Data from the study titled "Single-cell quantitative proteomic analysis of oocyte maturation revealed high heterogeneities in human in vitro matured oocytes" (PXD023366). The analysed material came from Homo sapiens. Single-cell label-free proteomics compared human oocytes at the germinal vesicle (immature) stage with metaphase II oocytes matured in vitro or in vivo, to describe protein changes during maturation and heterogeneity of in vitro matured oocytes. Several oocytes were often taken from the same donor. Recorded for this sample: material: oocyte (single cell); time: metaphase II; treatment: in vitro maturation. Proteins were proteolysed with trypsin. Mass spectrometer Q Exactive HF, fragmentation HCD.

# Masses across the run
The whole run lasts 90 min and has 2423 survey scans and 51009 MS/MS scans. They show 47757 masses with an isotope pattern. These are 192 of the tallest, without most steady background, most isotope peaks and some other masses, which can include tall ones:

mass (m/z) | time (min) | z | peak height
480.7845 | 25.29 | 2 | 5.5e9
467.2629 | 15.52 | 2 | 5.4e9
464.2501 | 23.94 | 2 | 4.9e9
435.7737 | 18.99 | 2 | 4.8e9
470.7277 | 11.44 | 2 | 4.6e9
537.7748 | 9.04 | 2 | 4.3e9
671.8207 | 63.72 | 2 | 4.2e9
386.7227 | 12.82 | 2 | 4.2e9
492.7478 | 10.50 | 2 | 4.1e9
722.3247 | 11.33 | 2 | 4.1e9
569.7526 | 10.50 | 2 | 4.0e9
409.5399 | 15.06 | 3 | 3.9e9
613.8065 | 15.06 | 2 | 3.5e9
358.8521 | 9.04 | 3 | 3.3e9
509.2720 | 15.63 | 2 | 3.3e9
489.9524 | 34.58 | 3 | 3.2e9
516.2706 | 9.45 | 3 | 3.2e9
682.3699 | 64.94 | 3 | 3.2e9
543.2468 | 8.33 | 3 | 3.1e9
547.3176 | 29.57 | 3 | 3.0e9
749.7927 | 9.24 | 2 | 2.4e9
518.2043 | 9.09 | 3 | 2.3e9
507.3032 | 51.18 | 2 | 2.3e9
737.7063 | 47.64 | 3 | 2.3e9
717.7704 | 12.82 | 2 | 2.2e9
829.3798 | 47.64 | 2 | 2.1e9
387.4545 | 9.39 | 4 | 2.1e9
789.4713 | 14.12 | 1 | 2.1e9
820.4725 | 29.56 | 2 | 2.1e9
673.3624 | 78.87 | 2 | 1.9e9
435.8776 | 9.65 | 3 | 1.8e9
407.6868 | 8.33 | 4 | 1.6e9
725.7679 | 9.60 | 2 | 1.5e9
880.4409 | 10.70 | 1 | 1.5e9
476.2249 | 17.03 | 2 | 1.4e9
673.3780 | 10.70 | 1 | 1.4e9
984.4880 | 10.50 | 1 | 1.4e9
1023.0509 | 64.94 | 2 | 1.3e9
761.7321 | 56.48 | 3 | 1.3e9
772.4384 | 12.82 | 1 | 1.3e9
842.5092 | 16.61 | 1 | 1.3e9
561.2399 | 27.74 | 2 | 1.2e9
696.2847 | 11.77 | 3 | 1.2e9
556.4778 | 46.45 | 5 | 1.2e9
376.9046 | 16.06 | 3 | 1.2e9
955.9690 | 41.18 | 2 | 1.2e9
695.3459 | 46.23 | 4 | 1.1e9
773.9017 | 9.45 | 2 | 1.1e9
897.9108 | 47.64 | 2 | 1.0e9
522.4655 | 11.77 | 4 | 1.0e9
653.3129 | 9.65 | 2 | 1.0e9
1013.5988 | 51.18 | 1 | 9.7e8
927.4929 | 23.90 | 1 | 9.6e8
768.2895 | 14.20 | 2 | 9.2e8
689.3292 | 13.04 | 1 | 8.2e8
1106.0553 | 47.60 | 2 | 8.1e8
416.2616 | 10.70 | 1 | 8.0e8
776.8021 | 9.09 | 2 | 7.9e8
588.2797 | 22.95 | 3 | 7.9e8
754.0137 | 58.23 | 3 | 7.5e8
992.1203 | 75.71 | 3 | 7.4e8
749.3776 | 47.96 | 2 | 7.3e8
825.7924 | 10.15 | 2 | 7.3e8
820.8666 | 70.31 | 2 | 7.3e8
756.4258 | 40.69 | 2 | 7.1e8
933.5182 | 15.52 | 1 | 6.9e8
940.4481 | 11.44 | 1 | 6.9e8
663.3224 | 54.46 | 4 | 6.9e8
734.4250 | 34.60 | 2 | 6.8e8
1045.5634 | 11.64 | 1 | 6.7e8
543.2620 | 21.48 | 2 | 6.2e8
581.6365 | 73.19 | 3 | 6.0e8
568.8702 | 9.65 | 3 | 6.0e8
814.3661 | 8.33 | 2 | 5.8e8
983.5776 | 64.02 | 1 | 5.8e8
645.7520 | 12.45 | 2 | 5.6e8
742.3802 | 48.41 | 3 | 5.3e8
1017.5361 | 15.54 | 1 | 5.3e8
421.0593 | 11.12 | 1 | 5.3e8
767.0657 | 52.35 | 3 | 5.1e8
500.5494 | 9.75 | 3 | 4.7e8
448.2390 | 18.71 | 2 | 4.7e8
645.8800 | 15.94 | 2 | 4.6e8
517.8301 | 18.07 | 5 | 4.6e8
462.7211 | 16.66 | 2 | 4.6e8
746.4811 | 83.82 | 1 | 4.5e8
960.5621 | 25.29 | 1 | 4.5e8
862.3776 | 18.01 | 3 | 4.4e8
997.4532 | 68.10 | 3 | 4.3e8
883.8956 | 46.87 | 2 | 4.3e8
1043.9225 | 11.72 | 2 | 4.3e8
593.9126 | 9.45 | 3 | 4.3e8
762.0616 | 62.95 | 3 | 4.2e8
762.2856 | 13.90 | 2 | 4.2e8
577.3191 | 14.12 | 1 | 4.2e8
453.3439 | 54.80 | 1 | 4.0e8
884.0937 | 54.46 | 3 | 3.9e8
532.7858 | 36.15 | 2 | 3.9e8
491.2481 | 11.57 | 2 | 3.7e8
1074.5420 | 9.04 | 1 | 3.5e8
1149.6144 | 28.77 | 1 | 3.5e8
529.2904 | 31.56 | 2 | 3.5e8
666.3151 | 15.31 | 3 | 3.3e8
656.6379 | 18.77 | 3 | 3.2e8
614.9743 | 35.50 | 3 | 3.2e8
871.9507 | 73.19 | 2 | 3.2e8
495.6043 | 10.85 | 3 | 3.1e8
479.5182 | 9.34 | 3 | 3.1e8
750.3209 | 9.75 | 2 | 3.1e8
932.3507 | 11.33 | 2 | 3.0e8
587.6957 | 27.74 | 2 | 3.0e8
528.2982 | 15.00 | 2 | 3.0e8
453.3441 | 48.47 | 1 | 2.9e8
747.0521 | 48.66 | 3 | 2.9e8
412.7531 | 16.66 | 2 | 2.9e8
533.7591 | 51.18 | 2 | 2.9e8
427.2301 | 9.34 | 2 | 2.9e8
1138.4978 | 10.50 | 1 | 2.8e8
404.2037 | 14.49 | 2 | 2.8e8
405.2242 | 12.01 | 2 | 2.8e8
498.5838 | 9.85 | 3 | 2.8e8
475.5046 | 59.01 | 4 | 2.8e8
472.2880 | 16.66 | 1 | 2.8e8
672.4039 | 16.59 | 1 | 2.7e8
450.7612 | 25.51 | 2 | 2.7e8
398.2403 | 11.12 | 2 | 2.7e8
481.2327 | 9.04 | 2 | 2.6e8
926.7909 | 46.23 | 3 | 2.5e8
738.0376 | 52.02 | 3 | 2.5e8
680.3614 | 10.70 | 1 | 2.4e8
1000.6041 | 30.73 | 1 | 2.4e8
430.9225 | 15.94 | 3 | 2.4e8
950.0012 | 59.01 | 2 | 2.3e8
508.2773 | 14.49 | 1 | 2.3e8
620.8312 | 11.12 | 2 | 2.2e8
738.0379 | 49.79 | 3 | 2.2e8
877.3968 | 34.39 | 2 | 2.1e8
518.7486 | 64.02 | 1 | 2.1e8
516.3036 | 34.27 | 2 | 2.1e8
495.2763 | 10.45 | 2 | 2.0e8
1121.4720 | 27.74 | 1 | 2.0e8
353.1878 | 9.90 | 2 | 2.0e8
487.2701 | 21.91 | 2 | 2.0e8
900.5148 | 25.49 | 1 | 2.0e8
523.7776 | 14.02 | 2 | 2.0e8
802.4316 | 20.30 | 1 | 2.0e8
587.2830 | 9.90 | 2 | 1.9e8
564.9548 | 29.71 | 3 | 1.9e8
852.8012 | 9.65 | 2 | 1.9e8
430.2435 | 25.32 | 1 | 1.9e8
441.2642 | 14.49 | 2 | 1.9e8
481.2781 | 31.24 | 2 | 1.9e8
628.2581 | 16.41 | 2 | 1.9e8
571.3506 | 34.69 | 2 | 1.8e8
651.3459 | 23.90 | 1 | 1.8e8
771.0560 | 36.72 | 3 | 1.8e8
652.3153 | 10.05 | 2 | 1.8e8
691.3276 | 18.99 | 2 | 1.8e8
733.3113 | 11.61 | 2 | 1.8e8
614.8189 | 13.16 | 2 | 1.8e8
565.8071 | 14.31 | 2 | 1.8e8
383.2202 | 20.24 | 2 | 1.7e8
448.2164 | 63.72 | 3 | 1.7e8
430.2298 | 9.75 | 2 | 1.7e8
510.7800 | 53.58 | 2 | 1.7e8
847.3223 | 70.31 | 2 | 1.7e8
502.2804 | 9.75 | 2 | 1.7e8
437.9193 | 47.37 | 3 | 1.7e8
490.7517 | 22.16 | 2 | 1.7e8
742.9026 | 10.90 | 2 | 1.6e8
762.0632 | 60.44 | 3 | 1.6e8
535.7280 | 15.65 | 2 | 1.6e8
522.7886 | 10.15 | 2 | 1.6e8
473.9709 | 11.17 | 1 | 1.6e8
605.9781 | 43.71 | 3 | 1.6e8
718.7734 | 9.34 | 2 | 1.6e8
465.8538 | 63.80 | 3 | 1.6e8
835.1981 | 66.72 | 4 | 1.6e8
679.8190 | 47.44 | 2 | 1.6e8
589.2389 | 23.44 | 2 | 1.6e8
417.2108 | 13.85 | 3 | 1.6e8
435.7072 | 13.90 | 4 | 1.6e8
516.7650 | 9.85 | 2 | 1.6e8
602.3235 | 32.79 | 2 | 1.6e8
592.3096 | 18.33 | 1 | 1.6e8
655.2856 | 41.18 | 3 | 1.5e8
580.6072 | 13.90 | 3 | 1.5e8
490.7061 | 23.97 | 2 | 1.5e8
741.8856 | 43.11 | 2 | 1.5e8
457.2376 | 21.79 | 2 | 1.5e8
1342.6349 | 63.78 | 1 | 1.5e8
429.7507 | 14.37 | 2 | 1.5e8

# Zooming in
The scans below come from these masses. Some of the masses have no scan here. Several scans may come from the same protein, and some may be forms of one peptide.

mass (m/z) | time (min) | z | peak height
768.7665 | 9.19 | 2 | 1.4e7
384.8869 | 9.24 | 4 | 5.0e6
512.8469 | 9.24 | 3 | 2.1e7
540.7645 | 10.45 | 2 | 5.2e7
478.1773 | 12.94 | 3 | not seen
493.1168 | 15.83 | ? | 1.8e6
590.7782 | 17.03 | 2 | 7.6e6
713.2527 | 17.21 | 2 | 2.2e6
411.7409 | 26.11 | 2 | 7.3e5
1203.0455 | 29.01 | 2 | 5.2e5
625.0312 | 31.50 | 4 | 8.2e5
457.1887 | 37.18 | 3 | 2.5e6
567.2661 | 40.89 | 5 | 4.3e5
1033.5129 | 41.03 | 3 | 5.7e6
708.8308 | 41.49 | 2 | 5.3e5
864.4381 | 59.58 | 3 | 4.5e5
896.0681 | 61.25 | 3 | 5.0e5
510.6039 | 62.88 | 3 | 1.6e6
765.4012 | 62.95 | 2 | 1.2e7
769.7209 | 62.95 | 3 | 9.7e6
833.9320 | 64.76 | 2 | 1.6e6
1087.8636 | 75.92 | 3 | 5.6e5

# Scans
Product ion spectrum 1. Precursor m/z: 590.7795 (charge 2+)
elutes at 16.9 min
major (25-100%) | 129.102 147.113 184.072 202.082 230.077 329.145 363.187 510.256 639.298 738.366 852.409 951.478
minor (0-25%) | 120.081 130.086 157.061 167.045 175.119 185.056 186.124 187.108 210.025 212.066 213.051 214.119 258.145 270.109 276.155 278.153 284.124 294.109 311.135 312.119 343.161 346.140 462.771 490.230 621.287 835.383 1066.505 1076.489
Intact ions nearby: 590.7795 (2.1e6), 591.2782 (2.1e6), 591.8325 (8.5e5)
Identified fragments:
147.113 → y1
276.155 → y2
363.187 → y3
510.256 → y4
639.298 → y5
738.366 → y6
852.409 → y7
951.478 → y8
1066.505 → y9
230.077 → b2
329.145 → b3
129.102 → y1-H2O
130.086 → y1-NH3
258.145 → y2-H2O
621.287 → y5-H2O
835.383 → y7-NH3
212.066 → b2-H2O
213.051 → b2-NH3
311.135 → b3-H2O
312.119 → b3-NH3
202.082 → a2
186.124 → internal VN-CO
214.119 → internal VN
343.161 → internal NVE
490.230 → internal NVEF
120.081 → immonium F
Candidates:
1) NDVNVEFSEK (confidence 99%)
Protein: Protein SGT1 homolog (SUGT1, Q9Y2Z0)

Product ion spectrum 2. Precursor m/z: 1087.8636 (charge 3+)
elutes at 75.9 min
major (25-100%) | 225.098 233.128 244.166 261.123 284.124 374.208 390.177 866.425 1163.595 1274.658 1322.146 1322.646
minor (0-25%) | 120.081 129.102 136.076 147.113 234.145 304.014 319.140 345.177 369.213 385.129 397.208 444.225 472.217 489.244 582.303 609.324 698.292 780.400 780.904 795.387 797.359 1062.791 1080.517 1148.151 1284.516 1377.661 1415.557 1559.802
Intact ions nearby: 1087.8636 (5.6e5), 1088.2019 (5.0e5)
Identified fragments:
147.113 → y1
1274.658 → y12
1080.517 → y20++
1322.146 → y24++
319.140 → b3
390.177 → b4
489.244 → b5
129.102 → y1-H2O
1377.661 → y25-NH3++
472.217 → b5-NH3
120.081 → immonium F
1322.646 → y24++ isotope
Candidates:
1) FGNAVQPIC(+57.02)LPDSDDKVEPGILC(+57.02)LSSGWGK isolated at M+2 (confidence 50%)
2) FGNAVQ(+0.98)PIC(+57.02)LPDSDDKVEPGILC(+57.02)LSSGWGK isolated at M+1 (confidence 10%)
Either deamidation, or the instrument picked a heavier isotope.
Protein: Ovochymase-1 (OVCH1, Q7RTY7), if the peptide is right

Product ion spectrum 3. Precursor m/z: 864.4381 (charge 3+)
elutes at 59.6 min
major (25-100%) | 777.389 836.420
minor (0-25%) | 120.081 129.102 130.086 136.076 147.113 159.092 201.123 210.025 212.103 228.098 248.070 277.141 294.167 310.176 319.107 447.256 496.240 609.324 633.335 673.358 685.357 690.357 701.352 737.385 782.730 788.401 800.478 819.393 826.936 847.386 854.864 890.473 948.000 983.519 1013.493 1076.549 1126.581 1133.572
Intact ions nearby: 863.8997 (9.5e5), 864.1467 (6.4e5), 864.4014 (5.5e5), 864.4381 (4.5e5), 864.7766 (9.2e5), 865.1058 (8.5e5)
Identified fragments:
147.113 → y1
826.936 → y14++
948.000 → y16++
983.519 → y17++
1076.549 → y19++
1133.572 → y20++
788.401 → y21+++
129.102 → y1-H2O
130.086 → y1-NH3
201.123 → a2
120.081 → immonium F
136.076 → immonium Y
Candidates:
1) LDPNGEAEILVFGRPSYQEDTIK (confidence 90%)
Protein: KH domain-containing protein 3 (KHDC3L, Q587J8)

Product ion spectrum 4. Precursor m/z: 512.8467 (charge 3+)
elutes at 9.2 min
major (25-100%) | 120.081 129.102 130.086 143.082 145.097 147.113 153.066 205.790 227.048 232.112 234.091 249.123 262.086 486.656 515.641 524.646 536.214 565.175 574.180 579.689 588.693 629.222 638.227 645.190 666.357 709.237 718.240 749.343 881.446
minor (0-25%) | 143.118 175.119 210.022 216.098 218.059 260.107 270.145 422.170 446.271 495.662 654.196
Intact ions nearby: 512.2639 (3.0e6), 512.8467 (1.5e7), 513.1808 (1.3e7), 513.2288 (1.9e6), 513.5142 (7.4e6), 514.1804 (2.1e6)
Identified fragments:
147.113 → y1
422.170 → y3
536.214 → y4
495.662 → y8++
588.693 → y10++
638.227 → y11++
718.240 → y12++
262.086 → b2
129.102 → y1-H2O
130.086 → y1-NH3
486.656 → y8-H2O++
579.689 → y10-H2O++
629.222 → y11-H2O++
709.237 → y12-H2O++
234.091 → a2
232.112 → internal C(+57.02)V-CO
260.107 → internal C(+57.02)V
Candidates:
1) TC(+57.02)VADESAENC(+57.02)DK with a calcium ion in place of two protons (+37.947 Da); the site is not settled (confidence 90%)
Protein: Albumin (ALB, P02768)

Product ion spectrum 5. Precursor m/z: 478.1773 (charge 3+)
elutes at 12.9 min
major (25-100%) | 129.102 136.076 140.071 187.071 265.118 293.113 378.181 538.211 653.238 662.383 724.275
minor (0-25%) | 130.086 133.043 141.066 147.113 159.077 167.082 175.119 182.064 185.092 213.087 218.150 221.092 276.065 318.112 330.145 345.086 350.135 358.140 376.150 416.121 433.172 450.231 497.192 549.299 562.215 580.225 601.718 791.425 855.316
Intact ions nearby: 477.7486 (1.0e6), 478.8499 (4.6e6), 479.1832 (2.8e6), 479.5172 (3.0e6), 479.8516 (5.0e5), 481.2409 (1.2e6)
Identified fragments:
147.113 → y1
218.150 → y2
378.181 → y3
538.211 → y4
653.238 → y5
724.275 → y6
601.718 → y10++
562.215 → b5
129.102 → y1-H2O
130.086 → y1-NH3
213.087 → b2-H2O
376.150 → b3-H2O
433.172 → b4-H2O
159.077 → internal AD-CO
187.071 → internal AD
221.092 → internal YG
265.118 → internal TY
276.065 → internal DC(+57.02)
133.043 → immonium C(cam)
136.076 → immonium Y
Candidates:
1) ETYGE(-18.01)M(+15.99)ADC(+57.02)C(+57.02)AK (confidence 60%)
2) ET(-18.01)YGEM(+15.99)ADC(+57.02)C(+57.02)AK (confidence 15%)
3) E(-18.01)TYGEM(+15.99)ADC(+57.02)C(+57.02)AK (confidence 10%)
The fragments leave the site open.
Protein: Albumin (ALB, P02768)

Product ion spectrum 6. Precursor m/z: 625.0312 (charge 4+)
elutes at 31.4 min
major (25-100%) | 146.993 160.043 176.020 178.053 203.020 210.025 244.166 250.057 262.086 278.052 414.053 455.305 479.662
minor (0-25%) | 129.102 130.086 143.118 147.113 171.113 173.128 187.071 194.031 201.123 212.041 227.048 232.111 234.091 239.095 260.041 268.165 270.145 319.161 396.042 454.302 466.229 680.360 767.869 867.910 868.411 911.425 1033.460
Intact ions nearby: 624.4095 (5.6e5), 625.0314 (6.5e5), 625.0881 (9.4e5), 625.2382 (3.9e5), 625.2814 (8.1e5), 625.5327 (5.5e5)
Identified fragments:
147.113 → y1
319.161 → y3
466.229 → y4
680.360 → y6
767.869 → y13++
867.910 → y15++
911.425 → y16++
1033.460 → y18++
262.086 → b2
129.102 → y1-H2O
130.086 → y1-NH3
234.091 → a2
868.411 → y15++ isotope
Candidates:
1) TC(+57.02)VADESAENC(+57.02)DKSLHTLFGDK (confidence 90%)
Protein: Albumin (ALB, P02768)

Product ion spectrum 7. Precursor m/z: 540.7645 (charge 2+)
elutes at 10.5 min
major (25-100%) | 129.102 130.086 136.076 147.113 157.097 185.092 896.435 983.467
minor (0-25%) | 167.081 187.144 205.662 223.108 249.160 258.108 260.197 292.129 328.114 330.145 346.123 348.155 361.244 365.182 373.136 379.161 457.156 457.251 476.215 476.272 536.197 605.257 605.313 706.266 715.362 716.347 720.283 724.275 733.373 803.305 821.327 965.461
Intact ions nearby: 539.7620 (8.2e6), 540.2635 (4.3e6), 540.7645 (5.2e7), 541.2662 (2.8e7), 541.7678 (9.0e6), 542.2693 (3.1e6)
Identified fragments:
147.113 → y1
260.197 → y2
361.244 → y3
476.272 → y4
605.313 → y5
733.373 → y6
896.435 → y7
983.467 → y8
185.092 → b2
348.155 → b3
476.215 → b4
605.257 → b5
720.283 → b6
821.327 → b7
129.102 → y1-H2O
130.086 → y1-NH3
715.362 → y6-H2O
716.347 → y6-NH3
965.461 → y8-H2O
167.081 → b2-H2O
330.145 → b3-H2O
157.097 → a2
258.108 → internal QE
292.129 → internal YQ
328.114 → internal EDT-H2O
346.123 → internal EDT
373.136 → internal QED
379.161 → internal SYQ
536.197 → internal YQED
136.076 → immonium Y
Candidates:
1) PSYQEDTIK (confidence 99%)
Protein: KH domain-containing protein 3 (KHDC3L, Q587J8)

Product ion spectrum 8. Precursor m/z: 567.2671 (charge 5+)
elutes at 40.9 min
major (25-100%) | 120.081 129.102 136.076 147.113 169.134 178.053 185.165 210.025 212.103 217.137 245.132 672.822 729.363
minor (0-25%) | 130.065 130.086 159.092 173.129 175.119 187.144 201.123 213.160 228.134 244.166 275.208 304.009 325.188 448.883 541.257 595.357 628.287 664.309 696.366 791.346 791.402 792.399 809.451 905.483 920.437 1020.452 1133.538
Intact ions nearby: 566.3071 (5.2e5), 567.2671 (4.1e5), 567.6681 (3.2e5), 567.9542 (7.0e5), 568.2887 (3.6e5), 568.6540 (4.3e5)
Identified fragments:
147.113 → y1
275.208 → y2
213.160 → b2
595.357 → b5
809.451 → b7
129.102 → y1-H2O
130.086 → y1-NH3
185.165 → a2
120.081 → immonium F
Candidates:
1) LVRPEVDVM(+15.99)C(+57.02)TAFHDNEETFLKK with a calcium ion in place of two protons (+37.947 Da); the site is not settled (confidence 40%)
Protein: Albumin (ALB, P02768), if the peptide is right

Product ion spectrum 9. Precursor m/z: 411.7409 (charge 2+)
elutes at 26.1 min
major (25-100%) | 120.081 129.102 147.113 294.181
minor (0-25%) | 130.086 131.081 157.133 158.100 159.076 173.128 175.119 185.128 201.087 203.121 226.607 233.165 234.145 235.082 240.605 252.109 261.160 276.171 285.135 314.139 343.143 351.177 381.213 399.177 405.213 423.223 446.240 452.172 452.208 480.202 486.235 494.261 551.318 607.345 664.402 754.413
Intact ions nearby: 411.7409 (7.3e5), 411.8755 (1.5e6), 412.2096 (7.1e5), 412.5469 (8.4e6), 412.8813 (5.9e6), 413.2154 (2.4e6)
Identified fragments:
147.113 → y1
234.145 → y2
381.213 → y3
551.318 → y5
664.402 → y6
159.076 → b2
129.102 → y1-H2O
130.086 → y1-NH3
131.081 → a2
405.213 → internal GIFS
120.081 → immonium F
Candidates:
1) ASLGIFSK (confidence 98%)
Protein: Ovochymase-1 (OVCH1, Q7RTY7)
Likely interfering peptide: MVNHFIAEFK (3+, m/z 412.55): y2 294.181, y3 423.223, y4 494.261, y5 607.345, y6 754.413

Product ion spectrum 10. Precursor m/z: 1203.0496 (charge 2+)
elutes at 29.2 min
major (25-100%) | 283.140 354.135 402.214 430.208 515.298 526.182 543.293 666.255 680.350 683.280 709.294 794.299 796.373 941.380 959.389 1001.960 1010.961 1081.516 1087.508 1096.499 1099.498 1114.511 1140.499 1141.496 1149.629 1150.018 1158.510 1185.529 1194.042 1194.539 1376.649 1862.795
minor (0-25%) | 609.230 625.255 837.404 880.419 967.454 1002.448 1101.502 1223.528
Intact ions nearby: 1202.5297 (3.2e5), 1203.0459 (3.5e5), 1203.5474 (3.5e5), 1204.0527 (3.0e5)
Identified fragments:
1223.528 → y13
1862.795 → y18
283.140 → b3
430.208 → b4
543.293 → b5
680.350 → b6
1081.516 → b9
1376.649 → b12
796.373 → b15++
1101.502 → b21++
880.419 → b17-H2O++
967.454 → b19-H2O++
1010.961 → b20-H2O++
1150.018 → b22-NH3++
402.214 → a4
515.298 → a5
1194.042 → precursor-H2O++
1194.539 → precursor-NH3++
Candidates:
1) PGQFIHTNWTGHGGTVSSSSYNA (confidence 90%)
Protein: 6-phosphogluconate dehydrogenase, decarboxylating (PGD, P52209)

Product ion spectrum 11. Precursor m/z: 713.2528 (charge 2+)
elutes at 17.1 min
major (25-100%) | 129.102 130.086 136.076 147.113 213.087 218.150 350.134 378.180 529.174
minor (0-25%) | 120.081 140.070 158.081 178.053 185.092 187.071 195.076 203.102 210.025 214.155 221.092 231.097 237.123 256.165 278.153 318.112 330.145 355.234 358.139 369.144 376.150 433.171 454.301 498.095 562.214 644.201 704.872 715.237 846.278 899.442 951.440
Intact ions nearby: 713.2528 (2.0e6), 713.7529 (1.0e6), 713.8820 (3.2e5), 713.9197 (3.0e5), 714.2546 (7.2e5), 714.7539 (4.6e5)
Identified fragments:
147.113 → y1
218.150 → y2
378.180 → y3
529.174 → y4
644.201 → y5
715.237 → y6
846.278 → y7
231.097 → b2
129.102 → y1-H2O
130.086 → y1-NH3
213.087 → b2-H2O
376.150 → b3-H2O
433.171 → b4-H2O
562.214 → b5-H2O
203.102 → a2
187.071 → internal GE
221.092 → internal YG
318.112 → internal GEM
350.134 → internal YGE
498.095 → internal ADC(+47.98)C(+57.02)
136.076 → immonium Y
Candidates:
1) ETYGEMADC(+47.98)C(+57.02)AK (confidence 90%)
Protein: Albumin (ALB, P02768)

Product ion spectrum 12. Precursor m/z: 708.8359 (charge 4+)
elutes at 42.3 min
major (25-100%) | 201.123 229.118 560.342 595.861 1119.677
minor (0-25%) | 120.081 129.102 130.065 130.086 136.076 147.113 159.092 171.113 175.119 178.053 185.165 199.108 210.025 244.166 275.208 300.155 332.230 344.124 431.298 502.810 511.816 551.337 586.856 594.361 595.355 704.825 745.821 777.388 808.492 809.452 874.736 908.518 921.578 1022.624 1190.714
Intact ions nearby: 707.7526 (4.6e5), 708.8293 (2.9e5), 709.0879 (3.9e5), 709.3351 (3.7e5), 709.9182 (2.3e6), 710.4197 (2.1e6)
Identified fragments:
147.113 → y1
275.208 → y2
595.355 → b5
809.452 → b7
908.518 → b8
129.102 → y1-H2O
130.086 → y1-NH3
185.165 → a2
120.081 → immonium F
Candidates:
1) LVRPEVDVM(+15.99)C(+57.02)TAFHDNEETFLKK and a potassium ion in place of a proton (+37.956 Da), position not fixed by the fragments (confidence 40%)
Protein: Albumin (ALB, P02768), if the peptide is right

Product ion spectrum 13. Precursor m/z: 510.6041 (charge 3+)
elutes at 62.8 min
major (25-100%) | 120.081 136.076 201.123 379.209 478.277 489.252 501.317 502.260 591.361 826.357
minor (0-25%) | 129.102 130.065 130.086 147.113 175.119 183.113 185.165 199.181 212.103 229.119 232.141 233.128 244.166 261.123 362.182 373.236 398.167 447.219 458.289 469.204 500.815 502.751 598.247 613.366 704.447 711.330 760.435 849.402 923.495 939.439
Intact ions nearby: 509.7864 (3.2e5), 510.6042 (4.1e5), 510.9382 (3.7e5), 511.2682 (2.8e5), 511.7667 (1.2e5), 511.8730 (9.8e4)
Identified fragments:
175.119 → y1
232.141 → y2
379.209 → y3
478.277 → y4
591.361 → y5
704.447 → y6
229.119 → b2
826.357 → b8
939.439 → b9
362.182 → y3-NH3
201.123 → a2
212.103 → internal PN
398.167 → internal PNGE
469.204 → internal PNGEA
598.247 → internal PNGEAE
120.081 → immonium F
Candidates:
1) LDPNGEAEILVFGR (confidence 99%)
Protein: KH domain-containing protein 3 (KHDC3L, Q587J8)

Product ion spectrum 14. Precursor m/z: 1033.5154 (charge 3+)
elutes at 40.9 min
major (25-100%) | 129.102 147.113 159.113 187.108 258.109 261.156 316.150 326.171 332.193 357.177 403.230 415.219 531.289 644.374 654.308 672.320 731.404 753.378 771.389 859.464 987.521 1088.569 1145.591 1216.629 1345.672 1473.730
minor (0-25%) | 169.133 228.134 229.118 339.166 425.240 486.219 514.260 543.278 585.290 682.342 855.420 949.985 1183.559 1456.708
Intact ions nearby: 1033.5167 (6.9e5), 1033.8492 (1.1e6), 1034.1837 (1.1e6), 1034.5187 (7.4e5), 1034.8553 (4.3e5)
Identified fragments:
147.113 → y1
261.156 → y2
332.193 → y3
403.230 → y4
531.289 → y5
644.374 → y6
731.404 → y7
859.464 → y8
987.521 → y9
1088.569 → y10
1145.591 → y11
1216.629 → y12
1345.672 → y13
1473.730 → y14
1456.708 → y28++
187.108 → b2
316.150 → b3
415.219 → b4
543.278 → b5
672.320 → b6
771.389 → b7
129.102 → y1-H2O
514.260 → y5-NH3
654.308 → b6-H2O
753.378 → b7-H2O
1183.559 → b12-H2O
159.113 → a2
228.134 → internal VQ
229.118 → internal VE
258.109 → internal QE
326.171 → internal PVE
339.166 → internal EVQ-H2O
357.177 → internal EVQ
425.240 → internal PVEV
486.219 → internal EVQE
682.342 → internal PVEVQE
Candidates:
1) SVEVQEVGTQGSPVEVQEAGTQQSLQAANK (confidence 99%)
Protein: KH domain-containing protein 3 (KHDC3L, Q587J8)

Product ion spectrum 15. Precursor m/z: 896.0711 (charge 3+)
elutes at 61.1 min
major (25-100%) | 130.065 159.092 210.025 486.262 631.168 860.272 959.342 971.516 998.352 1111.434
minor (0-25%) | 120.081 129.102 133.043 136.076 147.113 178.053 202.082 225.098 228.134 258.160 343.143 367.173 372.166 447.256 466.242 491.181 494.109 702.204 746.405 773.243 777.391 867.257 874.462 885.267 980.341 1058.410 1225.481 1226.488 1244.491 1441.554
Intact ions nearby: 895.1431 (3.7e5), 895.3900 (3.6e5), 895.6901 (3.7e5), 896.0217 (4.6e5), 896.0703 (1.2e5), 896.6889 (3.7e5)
Identified fragments:
147.113 → y1
746.405 → y8
874.462 → y10
971.516 → y11
486.262 → y11++
491.181 → b4
1226.488 → b10
129.102 → y1-H2O
228.134 → internal VAG
133.043 → immonium C(cam)
136.076 → immonium Y
Candidates:
1) MTEEPLMC(+57.02)AYC(+57.02)VTEPGAGSDVAGIK (confidence 90%)
Protein: Medium-chain specific acyl-CoA dehydrogenase, mitochondrial (ACADM, P11310)

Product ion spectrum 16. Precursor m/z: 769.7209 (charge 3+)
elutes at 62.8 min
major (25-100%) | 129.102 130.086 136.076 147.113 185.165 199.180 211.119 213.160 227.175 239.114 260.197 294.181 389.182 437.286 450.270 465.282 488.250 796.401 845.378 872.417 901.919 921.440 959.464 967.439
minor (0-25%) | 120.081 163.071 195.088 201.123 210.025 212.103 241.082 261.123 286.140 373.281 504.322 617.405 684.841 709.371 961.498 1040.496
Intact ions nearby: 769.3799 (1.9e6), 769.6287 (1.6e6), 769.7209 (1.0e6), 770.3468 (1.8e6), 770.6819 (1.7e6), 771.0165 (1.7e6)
Identified fragments:
147.113 → y1
260.197 → y2
373.281 → y3
504.322 → y4
617.405 → y5
227.175 → b2
465.282 → b4
129.102 → y1-H2O
130.086 → y1-NH3
199.180 → a2
437.286 → a4
120.081 → immonium F
Candidates:
1) IITHPNFNGNTLDNDIMLIK and an aluminium ion in place of three protons (+23.958 Da), position not fixed by the fragments (confidence 40%)
Protein: Trypsin (P00761, Sus scrofa), a common contaminant, if the peptide is right

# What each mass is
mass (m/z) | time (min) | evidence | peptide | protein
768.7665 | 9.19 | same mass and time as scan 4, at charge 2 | TC(+57.02)VADESAENC(+57.02)DK + a calcium ion in place of two protons (+37.947 Da) (site open) | ALB
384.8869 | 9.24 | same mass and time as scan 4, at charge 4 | TC(+57.02)VADESAENC(+57.02)DK with a calcium ion in place of two protons (+37.947 Da) (unlocalised) | ALB
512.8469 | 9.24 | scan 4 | TC(+57.02)VADESAENC(+57.02)DK + a calcium ion in place of two protons (+37.947 Da) (site open) | ALB
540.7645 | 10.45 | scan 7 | PSYQEDTIK | KHDC3L
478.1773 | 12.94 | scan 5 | ETYGE(-18.01)M(+15.99)ADC(+57.02)C(+57.02)AK (site uncertain) | ALB
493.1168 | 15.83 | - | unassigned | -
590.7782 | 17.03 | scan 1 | NDVNVEFSEK | SUGT1
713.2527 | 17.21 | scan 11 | ETYGEMADC(+47.98)C(+57.02)AK | ALB
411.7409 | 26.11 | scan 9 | ASLGIFSK | OVCH1
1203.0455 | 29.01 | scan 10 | PGQFIHTNWTGHGGTVSSSSYNA | PGD
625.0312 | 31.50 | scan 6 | TC(+57.02)VADESAENC(+57.02)DKSLHTLFGDK | ALB
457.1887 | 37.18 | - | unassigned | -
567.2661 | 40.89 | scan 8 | LVRPEVDVM(+15.99)C(+57.02)TAFHDNEETFLKK with a calcium ion in place of two protons (+37.947 Da); the site is not settled (only a guess) | ALB, if the peptide is right
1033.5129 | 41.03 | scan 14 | SVEVQEVGTQGSPVEVQEAGTQQSLQAANK | KHDC3L
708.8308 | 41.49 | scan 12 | LVRPEVDVM(+15.99)C(+57.02)TAFHDNEETFLKK with a potassium ion in place of a proton (+37.956 Da); the site is not settled (only a guess) | ALB, if the peptide is right
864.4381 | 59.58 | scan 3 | LDPNGEAEILVFGRPSYQEDTIK | KHDC3L
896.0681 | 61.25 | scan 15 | MTEEPLMC(+57.02)AYC(+57.02)VTEPGAGSDVAGIK | ACADM
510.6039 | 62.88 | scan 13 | LDPNGEAEILVFGR | KHDC3L
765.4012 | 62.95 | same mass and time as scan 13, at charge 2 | LDPNGEAEILVFGR | KHDC3L
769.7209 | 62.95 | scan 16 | IITHPNFNGNTLDNDIMLIK and an aluminium ion in place of three protons (+23.958 Da), position not fixed by the fragments (only a guess) | Trypsin (P00761) of Sus scrofa, a contaminant, if the peptide is right
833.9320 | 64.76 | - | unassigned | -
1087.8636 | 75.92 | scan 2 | FGNAVQPIC(+57.02)LPDSDDKVEPGILC(+57.02)LSSGWGK isolated at M+2 (uncertain) | OVCH1, if the peptide is right

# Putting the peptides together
- Scans 3, 7, 13 and 14: 4 peptides of KH domain-containing protein 3 (KHDC3L, Q587J8). These scans cover residues 79-101 and 159-188 of its 217 residues.
- Scans 4, 5, 6 and 11: 3 peptides of Albumin (ALB, P02768). These scans cover residues 76-97 and 106-117 of its 609 residues. Scans 8 and 12 may belong here too.